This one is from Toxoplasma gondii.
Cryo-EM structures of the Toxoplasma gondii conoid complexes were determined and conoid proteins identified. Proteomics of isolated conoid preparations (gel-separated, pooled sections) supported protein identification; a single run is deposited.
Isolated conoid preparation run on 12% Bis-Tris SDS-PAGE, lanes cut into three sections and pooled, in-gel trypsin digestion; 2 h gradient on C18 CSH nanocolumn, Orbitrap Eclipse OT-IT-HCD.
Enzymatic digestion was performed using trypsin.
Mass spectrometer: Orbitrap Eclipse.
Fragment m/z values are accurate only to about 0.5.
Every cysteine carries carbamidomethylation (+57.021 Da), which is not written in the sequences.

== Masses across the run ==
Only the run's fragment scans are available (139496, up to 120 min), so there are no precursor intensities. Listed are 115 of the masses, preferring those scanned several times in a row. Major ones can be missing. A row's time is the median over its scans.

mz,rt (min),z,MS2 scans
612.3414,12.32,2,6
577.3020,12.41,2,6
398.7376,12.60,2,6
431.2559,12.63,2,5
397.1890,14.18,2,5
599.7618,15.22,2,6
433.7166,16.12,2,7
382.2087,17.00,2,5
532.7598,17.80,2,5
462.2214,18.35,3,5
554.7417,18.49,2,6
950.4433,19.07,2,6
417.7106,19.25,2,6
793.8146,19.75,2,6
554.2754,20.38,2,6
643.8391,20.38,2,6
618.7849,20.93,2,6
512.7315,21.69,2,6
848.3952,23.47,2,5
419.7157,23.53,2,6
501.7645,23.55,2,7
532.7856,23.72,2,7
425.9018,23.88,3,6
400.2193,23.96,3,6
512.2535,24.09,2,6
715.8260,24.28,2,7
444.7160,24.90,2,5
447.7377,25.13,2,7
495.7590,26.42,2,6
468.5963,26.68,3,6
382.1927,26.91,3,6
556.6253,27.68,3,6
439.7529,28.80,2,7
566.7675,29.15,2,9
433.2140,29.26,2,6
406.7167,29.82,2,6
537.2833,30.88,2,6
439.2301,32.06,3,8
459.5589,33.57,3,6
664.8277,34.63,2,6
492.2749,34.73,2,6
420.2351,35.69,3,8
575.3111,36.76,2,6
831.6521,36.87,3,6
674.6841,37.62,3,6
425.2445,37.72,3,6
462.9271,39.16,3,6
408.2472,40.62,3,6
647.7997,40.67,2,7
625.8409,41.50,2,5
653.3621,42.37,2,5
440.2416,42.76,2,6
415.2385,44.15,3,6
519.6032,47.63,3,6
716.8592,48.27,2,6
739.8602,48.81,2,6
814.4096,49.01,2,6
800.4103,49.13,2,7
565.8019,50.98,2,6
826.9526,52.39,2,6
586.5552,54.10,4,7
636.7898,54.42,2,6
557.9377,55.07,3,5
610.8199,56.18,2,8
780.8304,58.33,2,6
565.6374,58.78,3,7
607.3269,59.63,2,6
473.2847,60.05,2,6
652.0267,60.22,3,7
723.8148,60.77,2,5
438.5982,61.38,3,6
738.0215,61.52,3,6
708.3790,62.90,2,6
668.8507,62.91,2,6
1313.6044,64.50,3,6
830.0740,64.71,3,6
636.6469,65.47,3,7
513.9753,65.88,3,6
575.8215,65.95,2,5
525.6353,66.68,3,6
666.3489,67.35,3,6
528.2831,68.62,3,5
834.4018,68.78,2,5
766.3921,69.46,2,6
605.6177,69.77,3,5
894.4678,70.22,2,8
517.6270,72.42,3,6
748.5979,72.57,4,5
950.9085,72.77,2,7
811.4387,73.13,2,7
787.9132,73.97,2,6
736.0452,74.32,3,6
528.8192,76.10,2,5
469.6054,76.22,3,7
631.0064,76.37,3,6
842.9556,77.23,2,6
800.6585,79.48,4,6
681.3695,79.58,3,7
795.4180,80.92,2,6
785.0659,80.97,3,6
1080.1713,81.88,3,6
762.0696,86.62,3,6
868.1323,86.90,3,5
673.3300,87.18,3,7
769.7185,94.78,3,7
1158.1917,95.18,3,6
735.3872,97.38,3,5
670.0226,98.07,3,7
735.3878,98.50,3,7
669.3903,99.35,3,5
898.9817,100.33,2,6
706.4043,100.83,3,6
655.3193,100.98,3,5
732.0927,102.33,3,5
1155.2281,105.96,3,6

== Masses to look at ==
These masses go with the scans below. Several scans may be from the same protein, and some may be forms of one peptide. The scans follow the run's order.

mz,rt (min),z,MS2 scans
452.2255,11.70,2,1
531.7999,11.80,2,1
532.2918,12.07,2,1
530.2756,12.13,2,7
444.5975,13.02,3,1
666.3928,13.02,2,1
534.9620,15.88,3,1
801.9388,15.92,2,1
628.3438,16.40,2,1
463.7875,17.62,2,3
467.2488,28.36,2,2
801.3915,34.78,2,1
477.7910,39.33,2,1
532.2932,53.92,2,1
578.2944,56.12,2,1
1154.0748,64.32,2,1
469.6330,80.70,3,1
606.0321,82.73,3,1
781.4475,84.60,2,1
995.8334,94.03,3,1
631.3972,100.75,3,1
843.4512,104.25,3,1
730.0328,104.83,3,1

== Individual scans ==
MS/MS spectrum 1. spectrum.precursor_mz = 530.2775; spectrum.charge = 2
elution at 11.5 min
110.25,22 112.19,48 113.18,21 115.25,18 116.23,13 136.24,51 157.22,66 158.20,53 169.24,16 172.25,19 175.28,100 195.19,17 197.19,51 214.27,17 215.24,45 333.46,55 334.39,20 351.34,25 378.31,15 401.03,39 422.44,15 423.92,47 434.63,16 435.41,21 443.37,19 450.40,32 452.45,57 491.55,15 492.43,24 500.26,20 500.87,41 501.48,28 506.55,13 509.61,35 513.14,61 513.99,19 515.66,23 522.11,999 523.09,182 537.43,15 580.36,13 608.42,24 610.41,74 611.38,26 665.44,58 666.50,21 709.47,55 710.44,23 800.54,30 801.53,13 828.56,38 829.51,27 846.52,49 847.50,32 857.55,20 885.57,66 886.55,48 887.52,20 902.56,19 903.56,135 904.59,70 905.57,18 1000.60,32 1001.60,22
Peak identities: 175.28 y1 +R, 610.41 y6, 709.47 y7 +V, 846.52 y8 +H, 423.92 y8^2, 903.56 y9 +G, 351.34 b3 +RGH, 450.40 b4 +V, 537.43 b5 +S, 608.42 b6 +A, 665.44 b7 +G, 157.22 y1-18, 215.24 y2-17, 197.19 b2-17, 800.54 a8, 110.25 immonium H, 136.24 immonium Y, 611.38 y6 isotope, 666.50 b7 isotope, 710.44 y7 isotope, 847.50 y8 isotope, 904.59 y9 isotope
Assignment: RGHVSAGYGR
P(correct): 99%
Source protein: Ribosomal protein RPL27A (RPL27A, A0A125YTM2)

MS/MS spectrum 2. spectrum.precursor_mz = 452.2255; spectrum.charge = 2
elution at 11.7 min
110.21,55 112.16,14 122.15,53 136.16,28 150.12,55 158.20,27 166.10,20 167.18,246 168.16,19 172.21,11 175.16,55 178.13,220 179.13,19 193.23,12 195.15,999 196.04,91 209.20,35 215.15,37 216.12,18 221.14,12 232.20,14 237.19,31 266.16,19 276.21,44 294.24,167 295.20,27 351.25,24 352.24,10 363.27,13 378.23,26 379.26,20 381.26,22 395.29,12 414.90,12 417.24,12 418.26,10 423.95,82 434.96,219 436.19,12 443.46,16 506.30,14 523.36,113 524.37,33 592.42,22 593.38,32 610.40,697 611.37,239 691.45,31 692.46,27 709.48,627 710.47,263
Compared with scan 1, this peptide measures about 156.10 Da lighter. Shared peaks include that scan's y1, y6, y7 and y8^2. Moved by the same mass: that scan's b3 to 195.15 (b2 here), b4 to 294.24 (b3 here), b5 to 381.26 (b4 here).
Peak identities: 175.16 y1 +R, 395.29 y3 +YG, 523.36 y5 +AG, 610.40 y6 +S, 709.48 y7 +V, 423.95 y8^2 +H, 195.15 b2 +GH, 294.24 b3 +V, 381.26 b4 +S, 158.20 y1-17, 215.15 y2-17, 378.23 y3-17, 592.42 y6-18, 593.38 y6-17, 691.45 y7-18, 178.13 b2-17, 276.21 b3-18, 167.18 a2, 110.21 immonium H, 136.16 immonium Y, 524.37 y5 isotope, 611.37 y6 isotope, 710.47 y7 isotope
Assignment: GHVSAGYGR
P(correct): 99%
Source protein: Ribosomal protein RPL27A (RPL27A, A0A125YTM2)

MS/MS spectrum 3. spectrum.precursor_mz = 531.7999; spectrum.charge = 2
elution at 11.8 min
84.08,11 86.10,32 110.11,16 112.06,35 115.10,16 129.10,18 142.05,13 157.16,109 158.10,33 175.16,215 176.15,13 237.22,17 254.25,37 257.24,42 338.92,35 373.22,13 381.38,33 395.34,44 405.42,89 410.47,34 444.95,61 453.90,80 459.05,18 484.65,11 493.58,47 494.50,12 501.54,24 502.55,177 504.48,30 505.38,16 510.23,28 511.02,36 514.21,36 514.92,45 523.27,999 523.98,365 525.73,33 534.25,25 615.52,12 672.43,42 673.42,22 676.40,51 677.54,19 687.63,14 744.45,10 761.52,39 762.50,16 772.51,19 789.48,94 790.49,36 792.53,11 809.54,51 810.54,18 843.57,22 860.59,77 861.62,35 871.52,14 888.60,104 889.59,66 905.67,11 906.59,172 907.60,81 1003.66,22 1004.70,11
Peak identities: 175.16 y1 +R, 672.43 y7, 809.54 y8 +H, 405.42 y8^2, 906.59 y9 +P, 453.90 y9^2, 254.25 b2 +RP, 676.40 b7, 789.48 b8 +I, 888.60 b9 +V, 157.16 y1-18, 257.24 y2-17, 761.52 a8, 860.59 a9, 523.27 prec-18^2, 86.10 immonium L/I, 110.11 immonium H, 673.42 y7 isotope, 677.54 b7 isotope, 790.49 b8 isotope, 810.54 y8 isotope, 907.60 y9 isotope
Assignment: RPHGNGGIVR
P(correct): 99%
Source protein: Ribosomal protein RPL35A (RPL35A, A0A125YPQ7)

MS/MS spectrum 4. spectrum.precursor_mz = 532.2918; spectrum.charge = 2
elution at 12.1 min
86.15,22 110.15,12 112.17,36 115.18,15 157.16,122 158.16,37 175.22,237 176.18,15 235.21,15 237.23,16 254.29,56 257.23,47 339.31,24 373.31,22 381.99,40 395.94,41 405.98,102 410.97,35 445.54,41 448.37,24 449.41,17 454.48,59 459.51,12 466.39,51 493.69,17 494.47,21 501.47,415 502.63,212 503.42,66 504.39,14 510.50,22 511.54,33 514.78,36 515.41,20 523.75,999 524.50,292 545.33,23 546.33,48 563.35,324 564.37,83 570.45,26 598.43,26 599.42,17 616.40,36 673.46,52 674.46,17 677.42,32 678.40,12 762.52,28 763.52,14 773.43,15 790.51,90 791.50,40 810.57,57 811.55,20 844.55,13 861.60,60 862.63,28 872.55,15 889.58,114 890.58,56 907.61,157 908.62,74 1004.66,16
Peak identities: 175.22 y1 +R, 501.47 y5, 616.40 y6 +N[Deamidated], 673.46 y7 +G, 810.57 y8 +H, 405.98 y8^2, 907.61 y9 +P, 454.48 y9^2, 254.29 b2 +RP, 448.37 b4 +HG, 563.35 b5 +N[Deamidated], 677.42 b7 +GG, 790.51 b8 +I, 889.58 b9 +V, 157.16 y1-18, 257.23 y2-17, 598.43 y6-18, 237.23 b2-17, 373.31 b3-18, 545.33 b5-18, 546.33 b5-17, 762.52 a8, 861.60 a9, 523.75 prec-18^2, 86.15 immonium L/I, 110.15 immonium H, 564.37 b5 isotope, 674.46 y7 isotope, 678.40 b7 isotope, 791.50 b8 isotope, 811.55 y8 isotope, 908.62 y9 isotope
Assignment: RPHGN[Deamidated]GGIVR
P(correct): 99%
Source protein: Ribosomal protein RPL35A (RPL35A, A0A125YPQ7)

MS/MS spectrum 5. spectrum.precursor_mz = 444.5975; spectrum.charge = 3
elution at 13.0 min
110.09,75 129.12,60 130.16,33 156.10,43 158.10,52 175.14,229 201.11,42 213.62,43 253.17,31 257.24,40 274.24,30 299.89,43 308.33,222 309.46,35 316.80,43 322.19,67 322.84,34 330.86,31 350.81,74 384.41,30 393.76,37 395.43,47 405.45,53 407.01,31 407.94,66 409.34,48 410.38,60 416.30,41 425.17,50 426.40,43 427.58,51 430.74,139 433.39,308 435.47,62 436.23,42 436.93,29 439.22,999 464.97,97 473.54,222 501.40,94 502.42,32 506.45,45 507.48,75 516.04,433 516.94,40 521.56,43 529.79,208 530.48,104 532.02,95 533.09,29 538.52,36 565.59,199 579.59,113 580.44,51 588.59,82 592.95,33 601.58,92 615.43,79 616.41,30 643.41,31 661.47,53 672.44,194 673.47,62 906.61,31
Compared with scan 3, this peptide measures about 269.19 Da heavier. Shared peaks include that scan's y1, y7, y8^2 and y9.
Peak identities: 175.14 y1 +R, 274.24 y2 +V, 501.40 y5 +GGI, 615.43 y6 +N, 308.33 y6^2, 672.44 y7 +G, 405.45 y8^2 +H, 906.61 y9 +P, 532.02 y10^2 +R, 416.30 b7^2, 473.54 b9^2 +GG, 529.79 b10^2 +I, 579.59 b11^2 +V, 409.34 b3-17, 643.41 b5-17, 110.09 immonium H, 502.42 y5 isotope, 616.41 y6 isotope, 673.47 y7 isotope
Assignment: IRRPHGNGGIVR
P(correct): 99%
Source protein: Ribosomal protein RPL35A (RPL35A, A0A125YPQ7)

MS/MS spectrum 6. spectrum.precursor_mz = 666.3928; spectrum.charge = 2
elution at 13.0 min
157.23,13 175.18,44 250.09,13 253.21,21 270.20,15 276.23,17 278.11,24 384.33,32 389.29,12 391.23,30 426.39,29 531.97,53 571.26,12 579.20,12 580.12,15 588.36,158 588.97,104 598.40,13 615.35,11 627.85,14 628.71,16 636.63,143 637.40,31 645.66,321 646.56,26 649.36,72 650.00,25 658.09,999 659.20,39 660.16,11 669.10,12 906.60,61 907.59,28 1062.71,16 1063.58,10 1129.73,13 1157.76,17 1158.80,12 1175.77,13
The same neutral mass as scan 5, at another charge and at about the same time. The peaks in common include scan 5's y1, y9 and y10^2.
Peak identities: 175.18 y1 +R, 906.60 y9, 531.97 y10^2 +R, 1157.76 b11, 253.21 b2-17, 907.59 y9 isotope, 1158.80 b11 isotope
Assignment: IRRPHGNGGIVR
P(correct): 90%
Source protein: Ribosomal protein RPL35A (RPL35A, A0A125YPQ7)

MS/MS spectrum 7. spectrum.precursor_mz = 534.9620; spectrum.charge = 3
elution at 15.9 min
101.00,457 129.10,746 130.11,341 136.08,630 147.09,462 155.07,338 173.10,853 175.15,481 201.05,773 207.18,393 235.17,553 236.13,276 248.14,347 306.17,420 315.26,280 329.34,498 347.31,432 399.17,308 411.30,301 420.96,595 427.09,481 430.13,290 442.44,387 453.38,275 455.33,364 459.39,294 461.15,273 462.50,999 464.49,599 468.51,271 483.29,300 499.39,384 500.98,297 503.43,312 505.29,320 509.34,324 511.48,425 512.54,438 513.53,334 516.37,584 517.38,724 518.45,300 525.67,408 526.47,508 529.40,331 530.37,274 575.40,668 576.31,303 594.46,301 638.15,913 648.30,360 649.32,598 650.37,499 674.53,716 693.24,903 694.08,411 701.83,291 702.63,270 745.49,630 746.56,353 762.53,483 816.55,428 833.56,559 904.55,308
Peak identities: 147.09 y1 +K, 248.14 y2 +T, 347.31 y3 +V, 462.50 y4 +D, 575.40 y5 +I, 674.53 y6 +V, 745.49 y7 +A, 816.55 y8 +A, 594.46 y11^2 +KDK, 638.15 y12^2 +S, 701.83 y13^2 +Q, 468.51 y13^3, 201.05 b2 +AE, 329.34 b3 +Q, 430.13 b8^2, 173.10 a2, 529.40 prec-18^3, 576.31 y5 isotope, 746.56 y7 isotope
Assignment: AEQSKDKAAVIDVTK
P(correct): 99%
Source protein: Ribosomal protein RPL27A (RPL27A, A0A125YTM2)

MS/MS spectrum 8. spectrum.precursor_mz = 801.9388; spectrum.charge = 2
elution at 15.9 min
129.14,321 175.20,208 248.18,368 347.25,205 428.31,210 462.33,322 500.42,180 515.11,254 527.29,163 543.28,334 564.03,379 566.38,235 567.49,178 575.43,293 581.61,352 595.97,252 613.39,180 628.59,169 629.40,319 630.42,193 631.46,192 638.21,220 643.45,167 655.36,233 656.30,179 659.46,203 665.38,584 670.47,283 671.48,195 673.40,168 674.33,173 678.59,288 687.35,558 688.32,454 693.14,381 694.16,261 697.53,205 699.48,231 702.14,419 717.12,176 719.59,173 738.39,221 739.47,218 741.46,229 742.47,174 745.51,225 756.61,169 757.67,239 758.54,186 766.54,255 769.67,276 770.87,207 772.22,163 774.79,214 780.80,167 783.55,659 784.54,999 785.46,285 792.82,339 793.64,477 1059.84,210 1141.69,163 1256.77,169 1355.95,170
The same neutral mass as scan 7, in a different charge state and at about the same time. Shared peaks include that scan's y2, y3, y4, y5, y6, y7, y12^2 and y13^2.
Peak identities: 248.18 y2 +TK, 347.25 y3 +V, 462.33 y4 +D, 575.43 y5 +I, 674.33 y6 +V, 745.51 y7 +A, 1059.84 y10 +DKA, 638.21 y12^2 +SK, 702.14 y13^2 +Q, 766.54 y14^2 +E, 659.46 b6, 1141.69 b11, 1256.77 b12 +D, 1355.95 b13 +V, 678.59 b13^2, 129.14 y1-18, 527.29 b5-17, 792.82 prec-18^2
Assignment: AEQSKDKAAVIDVTK
P(correct): 99%
Source protein: Ribosomal protein RPL27A (RPL27A, A0A125YTM2)

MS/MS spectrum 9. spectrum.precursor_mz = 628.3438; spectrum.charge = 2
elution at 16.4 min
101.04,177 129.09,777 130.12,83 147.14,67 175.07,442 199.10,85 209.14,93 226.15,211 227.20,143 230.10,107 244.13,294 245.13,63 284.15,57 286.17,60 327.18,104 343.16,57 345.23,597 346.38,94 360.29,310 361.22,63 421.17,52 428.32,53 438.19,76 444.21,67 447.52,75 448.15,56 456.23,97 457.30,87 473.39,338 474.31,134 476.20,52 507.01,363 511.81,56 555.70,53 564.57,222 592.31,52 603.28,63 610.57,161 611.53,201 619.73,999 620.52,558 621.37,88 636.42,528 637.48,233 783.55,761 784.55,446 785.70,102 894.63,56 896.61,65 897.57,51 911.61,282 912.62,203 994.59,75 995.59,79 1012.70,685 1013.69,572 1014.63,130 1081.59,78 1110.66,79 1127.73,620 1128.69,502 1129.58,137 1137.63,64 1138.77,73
Peak identities: 175.07 y1 +R, 360.29 y3 +GK, 636.42 y5 +YL, 783.55 y6 +F, 911.61 y7 +Q, 1012.70 y8 +T, 507.01 y8^2, 1127.73 y9 +D, 564.57 y9^2, 244.13 b2 +KD, 345.23 b3 +T, 896.61 b7, 1081.59 b9 +GK, 286.17 y2-17, 343.16 y3-17, 894.63 y7-17, 994.59 y8-18, 995.59 y8-17, 1110.66 y9-17, 226.15 b2-18, 327.18 b3-18, 456.23 b4-17, 603.28 b5-17, 101.04 a1, 592.31 a5, 473.39 y4 or b4, 619.73 prec-18^2, 361.22 y3 isotope, 637.48 y5 isotope, 784.55 y6 isotope, 912.62 y7 isotope, 1128.69 y9 isotope
Assignment: KDTQFYLGKR
P(correct): 99%
Source protein: Ribosomal protein RPL35A (RPL35A, A0A125YPQ7)

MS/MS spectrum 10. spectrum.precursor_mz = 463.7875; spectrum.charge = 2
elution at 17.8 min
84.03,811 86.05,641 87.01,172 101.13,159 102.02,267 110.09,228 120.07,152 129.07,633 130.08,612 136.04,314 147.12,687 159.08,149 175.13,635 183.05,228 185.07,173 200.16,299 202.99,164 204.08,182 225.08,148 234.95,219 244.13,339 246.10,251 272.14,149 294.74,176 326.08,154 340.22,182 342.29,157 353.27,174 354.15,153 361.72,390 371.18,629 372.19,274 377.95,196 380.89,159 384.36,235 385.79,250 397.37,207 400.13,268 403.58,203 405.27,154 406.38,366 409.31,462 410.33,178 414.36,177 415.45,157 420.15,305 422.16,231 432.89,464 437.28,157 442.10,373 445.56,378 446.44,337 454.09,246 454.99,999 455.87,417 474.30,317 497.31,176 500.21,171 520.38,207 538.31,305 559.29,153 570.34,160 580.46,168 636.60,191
Peak identities: 147.12 y1 +K, 244.13 y2 +P, 414.36 y8^2, 570.34 b6, 129.07 y1-18, 340.22 y3-17, 437.28 b5-18, 185.07 a2, 454.99 prec-18^2, 86.05 immonium L/I
Assignment: VLGKGDLPK
P(correct): 85%
Close rivals: NVKIDLPK (5%)
The evidence is split between these peptides.
Source protein: Ribosomal protein RPL27A (RPL27A, A0A125YTM2)

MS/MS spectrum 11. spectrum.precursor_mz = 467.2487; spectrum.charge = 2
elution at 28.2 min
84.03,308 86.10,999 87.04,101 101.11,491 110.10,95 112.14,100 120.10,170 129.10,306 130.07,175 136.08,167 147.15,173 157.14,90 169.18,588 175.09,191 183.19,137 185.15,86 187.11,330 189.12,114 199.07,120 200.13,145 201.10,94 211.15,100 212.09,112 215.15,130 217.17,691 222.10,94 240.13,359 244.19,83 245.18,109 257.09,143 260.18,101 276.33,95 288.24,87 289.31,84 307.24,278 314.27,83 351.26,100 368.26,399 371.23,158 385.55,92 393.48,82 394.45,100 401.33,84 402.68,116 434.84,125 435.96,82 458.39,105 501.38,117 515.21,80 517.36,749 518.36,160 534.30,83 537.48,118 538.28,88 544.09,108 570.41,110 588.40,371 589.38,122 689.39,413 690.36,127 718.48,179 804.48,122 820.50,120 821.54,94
Peak identities: nothing assigned
Assignment: no confident match

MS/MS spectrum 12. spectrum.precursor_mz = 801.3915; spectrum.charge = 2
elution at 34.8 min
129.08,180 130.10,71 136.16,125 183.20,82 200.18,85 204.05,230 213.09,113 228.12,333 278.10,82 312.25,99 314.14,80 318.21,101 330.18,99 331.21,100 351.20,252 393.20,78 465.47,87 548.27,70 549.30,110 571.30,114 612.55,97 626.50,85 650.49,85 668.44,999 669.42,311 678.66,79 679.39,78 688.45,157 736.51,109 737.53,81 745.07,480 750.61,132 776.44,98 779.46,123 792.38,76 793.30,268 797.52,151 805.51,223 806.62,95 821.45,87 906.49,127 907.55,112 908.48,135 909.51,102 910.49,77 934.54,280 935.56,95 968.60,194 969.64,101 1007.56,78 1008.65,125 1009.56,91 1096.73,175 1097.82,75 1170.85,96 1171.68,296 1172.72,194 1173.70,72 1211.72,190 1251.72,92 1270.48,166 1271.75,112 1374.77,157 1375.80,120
Peak identities: 351.20 y3 +FGK, 571.30 y5 +GY, 668.44 y6 +P, 805.51 y7 +H, 968.60 y8 +Y, 1096.73 y9 +K, 1211.72 y10 +D, 1374.77 y11 +Y, 745.07 y12^2 +N, 228.12 b2 +IN, 797.52 b6, 934.54 b7 +H, 1251.72 b10 +PGY, 626.50 b10^2, 779.46 b6-18, 200.18 a2, 792.38 prec-18^2, 136.16 immonium Y, 669.42 y6 isotope, 806.62 y7 isotope, 935.56 b7 isotope, 969.64 y8 isotope, 1097.82 y9 isotope, 1375.80 y11 isotope
Assignment: INYDKYHPGYFGK
P(correct): 99%
Source protein: Ribosomal protein RPL27A (RPL27A, A0A125YTM2)

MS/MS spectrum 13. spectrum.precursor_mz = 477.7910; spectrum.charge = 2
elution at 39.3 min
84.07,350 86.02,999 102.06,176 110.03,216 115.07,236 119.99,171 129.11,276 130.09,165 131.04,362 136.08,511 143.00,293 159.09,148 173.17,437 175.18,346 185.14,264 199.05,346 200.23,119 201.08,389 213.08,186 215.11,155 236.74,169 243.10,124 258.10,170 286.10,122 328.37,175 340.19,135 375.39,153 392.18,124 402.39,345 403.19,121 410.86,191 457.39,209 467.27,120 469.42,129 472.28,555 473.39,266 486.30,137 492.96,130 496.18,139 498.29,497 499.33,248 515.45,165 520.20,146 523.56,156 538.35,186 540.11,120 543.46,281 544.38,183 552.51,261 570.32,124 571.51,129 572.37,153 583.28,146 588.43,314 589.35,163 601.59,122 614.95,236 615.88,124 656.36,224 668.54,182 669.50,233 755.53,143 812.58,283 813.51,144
Peak identities: 175.18 y1 +R, 498.29 y4 +PLL, 668.54 y6 +AV, 755.53 y7 +S, 812.58 y8 +G, 143.00 b2 +AA, 457.39 b6, 340.19 b5-18, 115.07 a2, 86.02 immonium L/I, 813.51 y8 isotope
Assignment: AAGSAVPLLR
P(correct): 95%
Source protein: Non-specific serine/threonine protein kinase (TGME49_268370, S8F440)

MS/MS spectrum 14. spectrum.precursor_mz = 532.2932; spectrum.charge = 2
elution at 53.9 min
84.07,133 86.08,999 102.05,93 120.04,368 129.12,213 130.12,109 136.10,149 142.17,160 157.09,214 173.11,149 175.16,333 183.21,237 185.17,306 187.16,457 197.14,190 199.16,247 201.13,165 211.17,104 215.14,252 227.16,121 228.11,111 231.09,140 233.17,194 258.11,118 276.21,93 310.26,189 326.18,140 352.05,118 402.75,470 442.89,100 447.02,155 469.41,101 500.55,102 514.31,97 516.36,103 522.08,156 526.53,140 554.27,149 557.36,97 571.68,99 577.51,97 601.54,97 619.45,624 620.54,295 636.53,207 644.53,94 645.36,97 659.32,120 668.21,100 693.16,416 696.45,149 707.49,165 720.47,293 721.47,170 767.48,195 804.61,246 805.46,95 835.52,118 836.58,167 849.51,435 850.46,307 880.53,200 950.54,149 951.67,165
Peak identities: 175.16 y1 +R, 619.45 y5, 310.26 y5^2, 720.47 y6 +T, 849.51 y7 +E, 950.54 y8 +T, 215.14 b2 +LT, 197.14 b2-18, 326.18 b3-18, 187.16 a2, 120.04 immonium F, 620.54 y5 isotope, 721.47 y6 isotope, 850.46 y7 isotope
Assignment: LTETPFSLR
P(correct): 99%
Source protein: Non-specific serine/threonine protein kinase (TGME49_268370, S8F440)

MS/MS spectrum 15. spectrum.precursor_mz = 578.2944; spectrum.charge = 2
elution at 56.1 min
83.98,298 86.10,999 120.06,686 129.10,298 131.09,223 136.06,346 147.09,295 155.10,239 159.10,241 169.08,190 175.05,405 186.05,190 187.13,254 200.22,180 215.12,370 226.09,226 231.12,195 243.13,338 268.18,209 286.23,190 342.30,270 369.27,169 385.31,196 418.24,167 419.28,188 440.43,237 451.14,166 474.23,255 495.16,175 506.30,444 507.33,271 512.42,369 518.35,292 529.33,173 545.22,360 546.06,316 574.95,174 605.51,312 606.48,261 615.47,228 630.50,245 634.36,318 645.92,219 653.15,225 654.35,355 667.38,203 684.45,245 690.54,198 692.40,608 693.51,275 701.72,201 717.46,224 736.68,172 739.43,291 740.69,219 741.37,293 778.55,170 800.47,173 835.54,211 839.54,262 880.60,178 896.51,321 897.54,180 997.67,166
Peak identities: 175.05 y1 +R, 419.28 y3 +PF, 506.30 y4 +S, 605.51 y5 +V, 692.40 y6 +S, 839.54 y7 +F, 896.51 y8 +G, 997.67 y9 +T, 159.10 b2 +SA, 131.09 a2, 120.06 immonium F, 693.51 y6 isotope, 897.54 y8 isotope
Assignment: SATGFSVSPFR
P(correct): 99%
Source protein: Non-specific serine/threonine protein kinase (TGME49_268370, S8F440)

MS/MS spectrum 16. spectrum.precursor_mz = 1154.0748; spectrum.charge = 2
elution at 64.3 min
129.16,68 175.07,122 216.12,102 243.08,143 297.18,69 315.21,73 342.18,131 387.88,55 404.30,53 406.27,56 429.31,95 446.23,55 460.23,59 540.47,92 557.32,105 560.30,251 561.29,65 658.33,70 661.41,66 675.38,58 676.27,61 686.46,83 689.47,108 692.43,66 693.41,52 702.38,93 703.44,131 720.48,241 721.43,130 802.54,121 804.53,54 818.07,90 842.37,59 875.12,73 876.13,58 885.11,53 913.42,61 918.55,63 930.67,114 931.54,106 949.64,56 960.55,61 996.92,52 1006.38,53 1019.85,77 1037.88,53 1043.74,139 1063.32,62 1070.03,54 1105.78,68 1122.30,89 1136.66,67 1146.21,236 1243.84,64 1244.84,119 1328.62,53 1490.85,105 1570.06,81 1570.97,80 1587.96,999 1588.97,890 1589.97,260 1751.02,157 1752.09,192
Peak identities: 175.07 y1 +R, 404.30 y3 +ND, 560.30 y5 +GV, 689.47 y6 +E, 802.54 y7 +L, 930.67 y8 +Q, 1043.74 y9 +L, 1243.84 y11 +SL, 1490.85 y13 +SC, 1587.96 y14 +P, 1751.02 y15 +Y, 216.12 b2 +SK, 315.21 b3 +V, 429.31 b4 +N, 557.32 b5 +Q, 720.48 b6 +Y, 913.42 y8-17, 297.18 b3-18, 540.47 b5-17, 703.44 b6-17, 692.43 a6, 702.38 b6-18 or y12^2, 561.29 y5 isotope, 721.43 b6 isotope, 1588.97 y14 isotope, 1752.09 y15 isotope
Assignment: SKVNQYPSCSLLQLEGVNDR
P(correct): 99%
Source protein: Ribosomal protein RPL35A (RPL35A, A0A125YPQ7)

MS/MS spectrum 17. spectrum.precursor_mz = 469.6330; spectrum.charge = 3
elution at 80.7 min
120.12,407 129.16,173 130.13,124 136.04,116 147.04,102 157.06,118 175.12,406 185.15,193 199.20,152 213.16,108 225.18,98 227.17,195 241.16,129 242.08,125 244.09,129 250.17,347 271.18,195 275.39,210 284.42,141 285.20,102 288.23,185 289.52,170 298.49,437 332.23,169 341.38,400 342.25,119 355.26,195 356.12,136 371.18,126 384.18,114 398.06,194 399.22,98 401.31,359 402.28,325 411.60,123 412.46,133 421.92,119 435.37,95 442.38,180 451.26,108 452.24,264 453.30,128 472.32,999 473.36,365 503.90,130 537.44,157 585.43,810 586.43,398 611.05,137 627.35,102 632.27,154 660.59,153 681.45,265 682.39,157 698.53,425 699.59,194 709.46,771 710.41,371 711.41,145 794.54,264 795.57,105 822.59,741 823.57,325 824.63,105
Peak identities: 175.12 y1 +R, 288.23 y2 +L, 401.31 y3 +L, 472.32 y4 +A, 585.43 y5 +L, 698.53 y6 +L, 632.27 y11^2, 660.59 y12^2 +G, 250.17 b5^2, 298.49 b6^2 +P, 709.46 b7 +L, 355.26 b7^2, 822.59 b8 +L, 271.18 y2-17, 384.18 b4-18, 473.36 y4 isotope, 586.43 y5 isotope, 699.59 y6 isotope, 710.41 b7 isotope, 823.57 b8 isotope
Assignment: SGTRPPLLLALLR
P(correct): 99%
Source protein: Non-specific serine/threonine protein kinase (TGME49_268370, S8F440)

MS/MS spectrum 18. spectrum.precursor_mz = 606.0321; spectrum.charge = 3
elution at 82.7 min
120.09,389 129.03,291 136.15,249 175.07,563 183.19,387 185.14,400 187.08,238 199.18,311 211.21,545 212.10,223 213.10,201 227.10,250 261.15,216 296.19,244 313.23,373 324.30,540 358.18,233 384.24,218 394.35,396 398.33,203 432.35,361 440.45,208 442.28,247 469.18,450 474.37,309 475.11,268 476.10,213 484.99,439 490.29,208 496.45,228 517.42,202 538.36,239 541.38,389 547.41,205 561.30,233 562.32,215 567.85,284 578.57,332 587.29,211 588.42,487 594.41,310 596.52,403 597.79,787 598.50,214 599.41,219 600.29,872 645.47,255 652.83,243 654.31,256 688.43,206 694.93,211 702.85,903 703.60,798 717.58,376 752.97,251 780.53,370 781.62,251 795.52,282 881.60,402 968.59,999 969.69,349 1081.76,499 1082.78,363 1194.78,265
Peak identities: 175.07 y1 +R, 538.36 y4 +HLL, 780.53 y6 +NQ, 881.60 y7 +T, 968.59 y8 +S, 484.99 y8^2, 1081.76 y9 +L, 541.38 y9^2, 1194.78 y10 +L, 597.79 y10^2, 654.31 y11^2 +L, 702.85 y12^2 +P, 469.18 y12^3, 313.23 b3 +QAL, 645.47 y11-18^2, 296.19 b3-17, 394.35 b4-18, 384.24 y3-17 or a4, 600.29 prec-18^3, 969.69 y8 isotope, 1082.78 y9 isotope
Assignment: QALVPLLLSTNQHLLR
P(correct): 99%
Source protein: Non-specific serine/threonine protein kinase (TGME49_268370, S8F440)

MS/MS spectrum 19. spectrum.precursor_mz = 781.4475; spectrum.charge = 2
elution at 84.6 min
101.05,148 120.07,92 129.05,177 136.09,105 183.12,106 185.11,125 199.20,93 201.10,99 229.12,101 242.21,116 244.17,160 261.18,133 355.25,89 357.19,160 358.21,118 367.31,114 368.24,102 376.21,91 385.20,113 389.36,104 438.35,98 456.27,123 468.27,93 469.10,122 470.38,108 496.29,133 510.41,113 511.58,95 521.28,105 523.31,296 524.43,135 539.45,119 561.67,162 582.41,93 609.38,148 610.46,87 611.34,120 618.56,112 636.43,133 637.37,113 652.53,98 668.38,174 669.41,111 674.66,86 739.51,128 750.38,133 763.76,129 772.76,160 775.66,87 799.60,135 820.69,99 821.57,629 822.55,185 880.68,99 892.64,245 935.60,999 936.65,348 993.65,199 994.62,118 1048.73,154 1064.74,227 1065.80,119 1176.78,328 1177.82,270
Peak identities: 668.38 y5, 739.51 y6 +A, 935.60 y8 +PV, 1048.73 y9 +L, 1176.78 y11 +GA, 456.27 y3-18, 821.57 y7-17, 496.29 b7-18, 609.38 b8-18, 772.76 prec-18^2, 822.55 y7-17 isotope, 936.65 y8 isotope, 1177.82 y11 isotope
Assignment: GTGAVGALPVAPPWIR
P(correct): 90%
Source protein: Non-specific serine/threonine protein kinase (TGME49_268370, S8F440)

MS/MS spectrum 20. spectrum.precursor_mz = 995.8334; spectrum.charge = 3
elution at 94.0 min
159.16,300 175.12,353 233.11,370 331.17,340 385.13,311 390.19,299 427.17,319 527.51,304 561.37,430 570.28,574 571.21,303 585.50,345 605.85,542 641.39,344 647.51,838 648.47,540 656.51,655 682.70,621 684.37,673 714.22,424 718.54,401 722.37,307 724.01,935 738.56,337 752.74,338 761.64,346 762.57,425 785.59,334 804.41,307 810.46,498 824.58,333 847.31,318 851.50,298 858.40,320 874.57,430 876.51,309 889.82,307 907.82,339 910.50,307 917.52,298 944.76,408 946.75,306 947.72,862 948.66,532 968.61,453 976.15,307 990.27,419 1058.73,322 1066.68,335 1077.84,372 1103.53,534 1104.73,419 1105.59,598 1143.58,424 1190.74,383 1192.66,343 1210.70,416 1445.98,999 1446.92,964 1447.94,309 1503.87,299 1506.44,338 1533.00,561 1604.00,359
Peak identities: 761.64 y7, 876.51 y8 +D, 947.72 y9 +A, 1190.74 y12 +SGV, 1445.98 y15 +PAS, 1533.00 y16 +S, 1604.00 y17 +A, 585.50 b5, 684.37 b6 +V, 1210.70 b12, 175.12 y1 or b2, 1103.53 y24^2 or y11, 990.27 prec-18^3, 948.66 y9 isotope, 1446.92 y15 isotope
Assignment: SSHLCVPTADAATAASPASSGVADLAAFLAR
P(correct): 99%
Source protein: Non-specific serine/threonine protein kinase (TGME49_268370, S8F440)

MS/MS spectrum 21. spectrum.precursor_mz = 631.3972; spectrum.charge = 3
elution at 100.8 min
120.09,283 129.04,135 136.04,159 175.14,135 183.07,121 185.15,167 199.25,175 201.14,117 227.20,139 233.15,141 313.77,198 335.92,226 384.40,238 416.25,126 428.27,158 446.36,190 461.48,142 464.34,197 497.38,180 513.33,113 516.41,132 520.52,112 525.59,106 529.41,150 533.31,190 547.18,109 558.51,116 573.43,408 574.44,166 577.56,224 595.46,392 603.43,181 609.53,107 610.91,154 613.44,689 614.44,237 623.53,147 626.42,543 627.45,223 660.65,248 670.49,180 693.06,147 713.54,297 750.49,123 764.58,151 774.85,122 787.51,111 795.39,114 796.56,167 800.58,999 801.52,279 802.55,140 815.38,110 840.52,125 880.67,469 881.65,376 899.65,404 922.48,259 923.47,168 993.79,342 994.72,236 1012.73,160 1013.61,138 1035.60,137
Peak identities: 175.14 y1 +R, 416.25 y3 +QL, 529.41 y4 +L, 626.42 y5 +P, 313.77 y5^2, 713.54 y6 +S, 800.58 y7 +S, 899.65 y8 +V, 1012.73 y9 +L, 660.65 y12^2 +PPL, 573.43 b5, 670.49 b6 +P, 335.92 b6^2, 384.40 b7^2 +P, 880.67 b8 +L, 993.79 b9 +L, 497.38 b9^2, 547.18 b10^2 +V, 120.09 immonium F, 574.44 b5 isotope, 627.45 y5 isotope, 801.52 y7 isotope, 994.72 b9 isotope
Assignment: KFALLPPLLVSSPLQLR
P(correct): 99%
Source protein: Non-specific serine/threonine protein kinase (TGME49_268370, S8F440)

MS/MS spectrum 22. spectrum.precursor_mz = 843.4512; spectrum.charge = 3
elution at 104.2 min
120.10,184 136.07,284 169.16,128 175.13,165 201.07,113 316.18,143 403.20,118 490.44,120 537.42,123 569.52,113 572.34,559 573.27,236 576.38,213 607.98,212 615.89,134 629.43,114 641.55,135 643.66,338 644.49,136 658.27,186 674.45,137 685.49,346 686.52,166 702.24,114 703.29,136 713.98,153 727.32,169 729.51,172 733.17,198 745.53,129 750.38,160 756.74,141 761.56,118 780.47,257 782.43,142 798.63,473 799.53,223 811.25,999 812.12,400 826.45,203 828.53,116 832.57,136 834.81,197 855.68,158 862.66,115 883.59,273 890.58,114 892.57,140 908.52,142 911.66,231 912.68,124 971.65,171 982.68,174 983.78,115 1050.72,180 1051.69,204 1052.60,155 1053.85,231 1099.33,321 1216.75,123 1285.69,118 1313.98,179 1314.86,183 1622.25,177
Peak identities: 175.13 y1 +R, 572.34 y4 +PYH, 685.49 y5 +L, 798.63 y6 +L, 911.66 y7 +L, 982.68 y8 +A, 1216.75 y10 +AY, 1313.98 y11 +P, 713.98 y12^2 +L, 811.25 y14^2 +PP, 892.57 y15^2 +Y, 733.17 y19^3, 745.53 b8, 908.52 b9 +Y, 780.47 y6-18, 890.58 b9-18, 120.10 immonium F, 136.07 immonium Y, 573.27 y4 isotope, 686.52 y5 isotope, 799.53 y6 isotope, 912.68 y7 isotope, 983.78 y8 isotope, 1314.86 y11 isotope
Assignment: SASSPPAFYPPLPAYALLLPYHR
P(correct): 99%
Source protein: Non-specific serine/threonine protein kinase (TGME49_268370, S8F440)

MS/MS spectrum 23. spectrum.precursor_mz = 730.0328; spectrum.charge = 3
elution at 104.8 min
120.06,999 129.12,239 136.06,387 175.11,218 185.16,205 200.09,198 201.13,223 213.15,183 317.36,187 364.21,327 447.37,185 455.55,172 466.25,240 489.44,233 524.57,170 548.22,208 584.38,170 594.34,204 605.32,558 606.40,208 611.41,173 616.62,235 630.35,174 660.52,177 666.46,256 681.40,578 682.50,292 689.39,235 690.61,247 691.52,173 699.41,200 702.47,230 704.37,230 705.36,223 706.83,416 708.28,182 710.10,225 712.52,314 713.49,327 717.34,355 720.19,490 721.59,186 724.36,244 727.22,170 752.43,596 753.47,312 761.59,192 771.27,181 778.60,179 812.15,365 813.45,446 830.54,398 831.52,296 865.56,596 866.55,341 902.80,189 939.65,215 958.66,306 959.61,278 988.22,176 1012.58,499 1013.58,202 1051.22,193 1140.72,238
Peak identities: 175.11 y1 +R, 466.25 y3 +YQ, 594.34 y4 +Q, 681.40 y5 +S, 752.43 y6 +A, 865.56 y7 +L, 1012.58 y8 +F, 1140.72 y9 +Q, 717.34 b6, 830.54 b7 +L, 213.15 b2-17, 699.41 b6-18, 813.45 b7-17, 710.10 b12-18^2, 689.39 a6, 724.36 prec-18^3, 120.06 immonium F, 136.06 immonium Y, 682.50 y5 isotope, 753.47 y6 isotope, 866.55 y7 isotope, 1013.58 y8 isotope
Assignment: QTQPDFLFAQFLASQYQR
P(correct): 99%
Source protein: Non-specific serine/threonine protein kinase (TGME49_268370, S8F440)

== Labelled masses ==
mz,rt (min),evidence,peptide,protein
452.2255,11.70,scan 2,GHVSAGYGR,RPL27A
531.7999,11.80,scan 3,RPHGNGGIVR,RPL35A
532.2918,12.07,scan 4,RPHGN[Deamidated]GGIVR,RPL35A
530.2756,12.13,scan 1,RGHVSAGYGR,RPL27A
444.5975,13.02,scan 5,IRRPHGNGGIVR,RPL35A
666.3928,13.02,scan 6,IRRPHGNGGIVR,RPL35A
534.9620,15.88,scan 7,AEQSKDKAAVIDVTK,RPL27A
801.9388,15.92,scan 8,AEQSKDKAAVIDVTK,RPL27A
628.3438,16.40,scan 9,KDTQFYLGKR,RPL35A
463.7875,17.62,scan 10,VLGKGDLPK,RPL27A
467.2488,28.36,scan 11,unassigned,-
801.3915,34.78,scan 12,INYDKYHPGYFGK,RPL27A
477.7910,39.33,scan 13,AAGSAVPLLR,Non-specific serine/threonine protein kinase (S8F440)
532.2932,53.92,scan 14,LTETPFSLR,Non-specific serine/threonine protein kinase (S8F440)
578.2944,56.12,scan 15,SATGFSVSPFR,Non-specific serine/threonine protein kinase (S8F440)
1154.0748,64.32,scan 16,SKVNQYPSCSLLQLEGVNDR,RPL35A
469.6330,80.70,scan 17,SGTRPPLLLALLR,Non-specific serine/threonine protein kinase (S8F440)
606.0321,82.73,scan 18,QALVPLLLSTNQHLLR,Non-specific serine/threonine protein kinase (S8F440)
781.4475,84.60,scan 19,GTGAVGALPVAPPWIR,Non-specific serine/threonine protein kinase (S8F440)
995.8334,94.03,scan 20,SSHLCVPTADAATAASPASSGVADLAAFLAR,Non-specific serine/threonine protein kinase (S8F440)
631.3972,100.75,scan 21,KFALLPPLLVSSPLQLR,Non-specific serine/threonine protein kinase (S8F440)
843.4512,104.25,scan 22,SASSPPAFYPPLPAYALLLPYHR,Non-specific serine/threonine protein kinase (S8F440)
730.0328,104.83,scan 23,QTQPDFLFAQFLASQYQR,Non-specific serine/threonine protein kinase (S8F440)

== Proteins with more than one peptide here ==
- Scans 1, 2, 7, 8, 10 and 12: 5 peptides of Ribosomal protein RPL27A (RPL27A, A0A125YTM2). These scans cover residues 12-21, 43-55, 90-104 and 110-118 of its 147 residues.
- Scans 3, 4, 5, 6, 9 and 16: 4 peptides of Ribosomal protein RPL35A (RPL35A, A0A125YPQ7). These scans cover residues 24-53 and 76-87 of its 112 residues.
- Scans 13, 14, 15, 17, 18, 19, 20, 21, 22 and 23: 10 peptides of Non-specific serine/threonine protein kinase (TGME49_268370, S8F440). These scans cover residues 756-786, 1148-1170, 1651-1667, 1998-2006, 2062-2072, 2268-2277, 2350-2362, 4463-4480, 5078-5093 and 5127-5142 of its 8430 residues.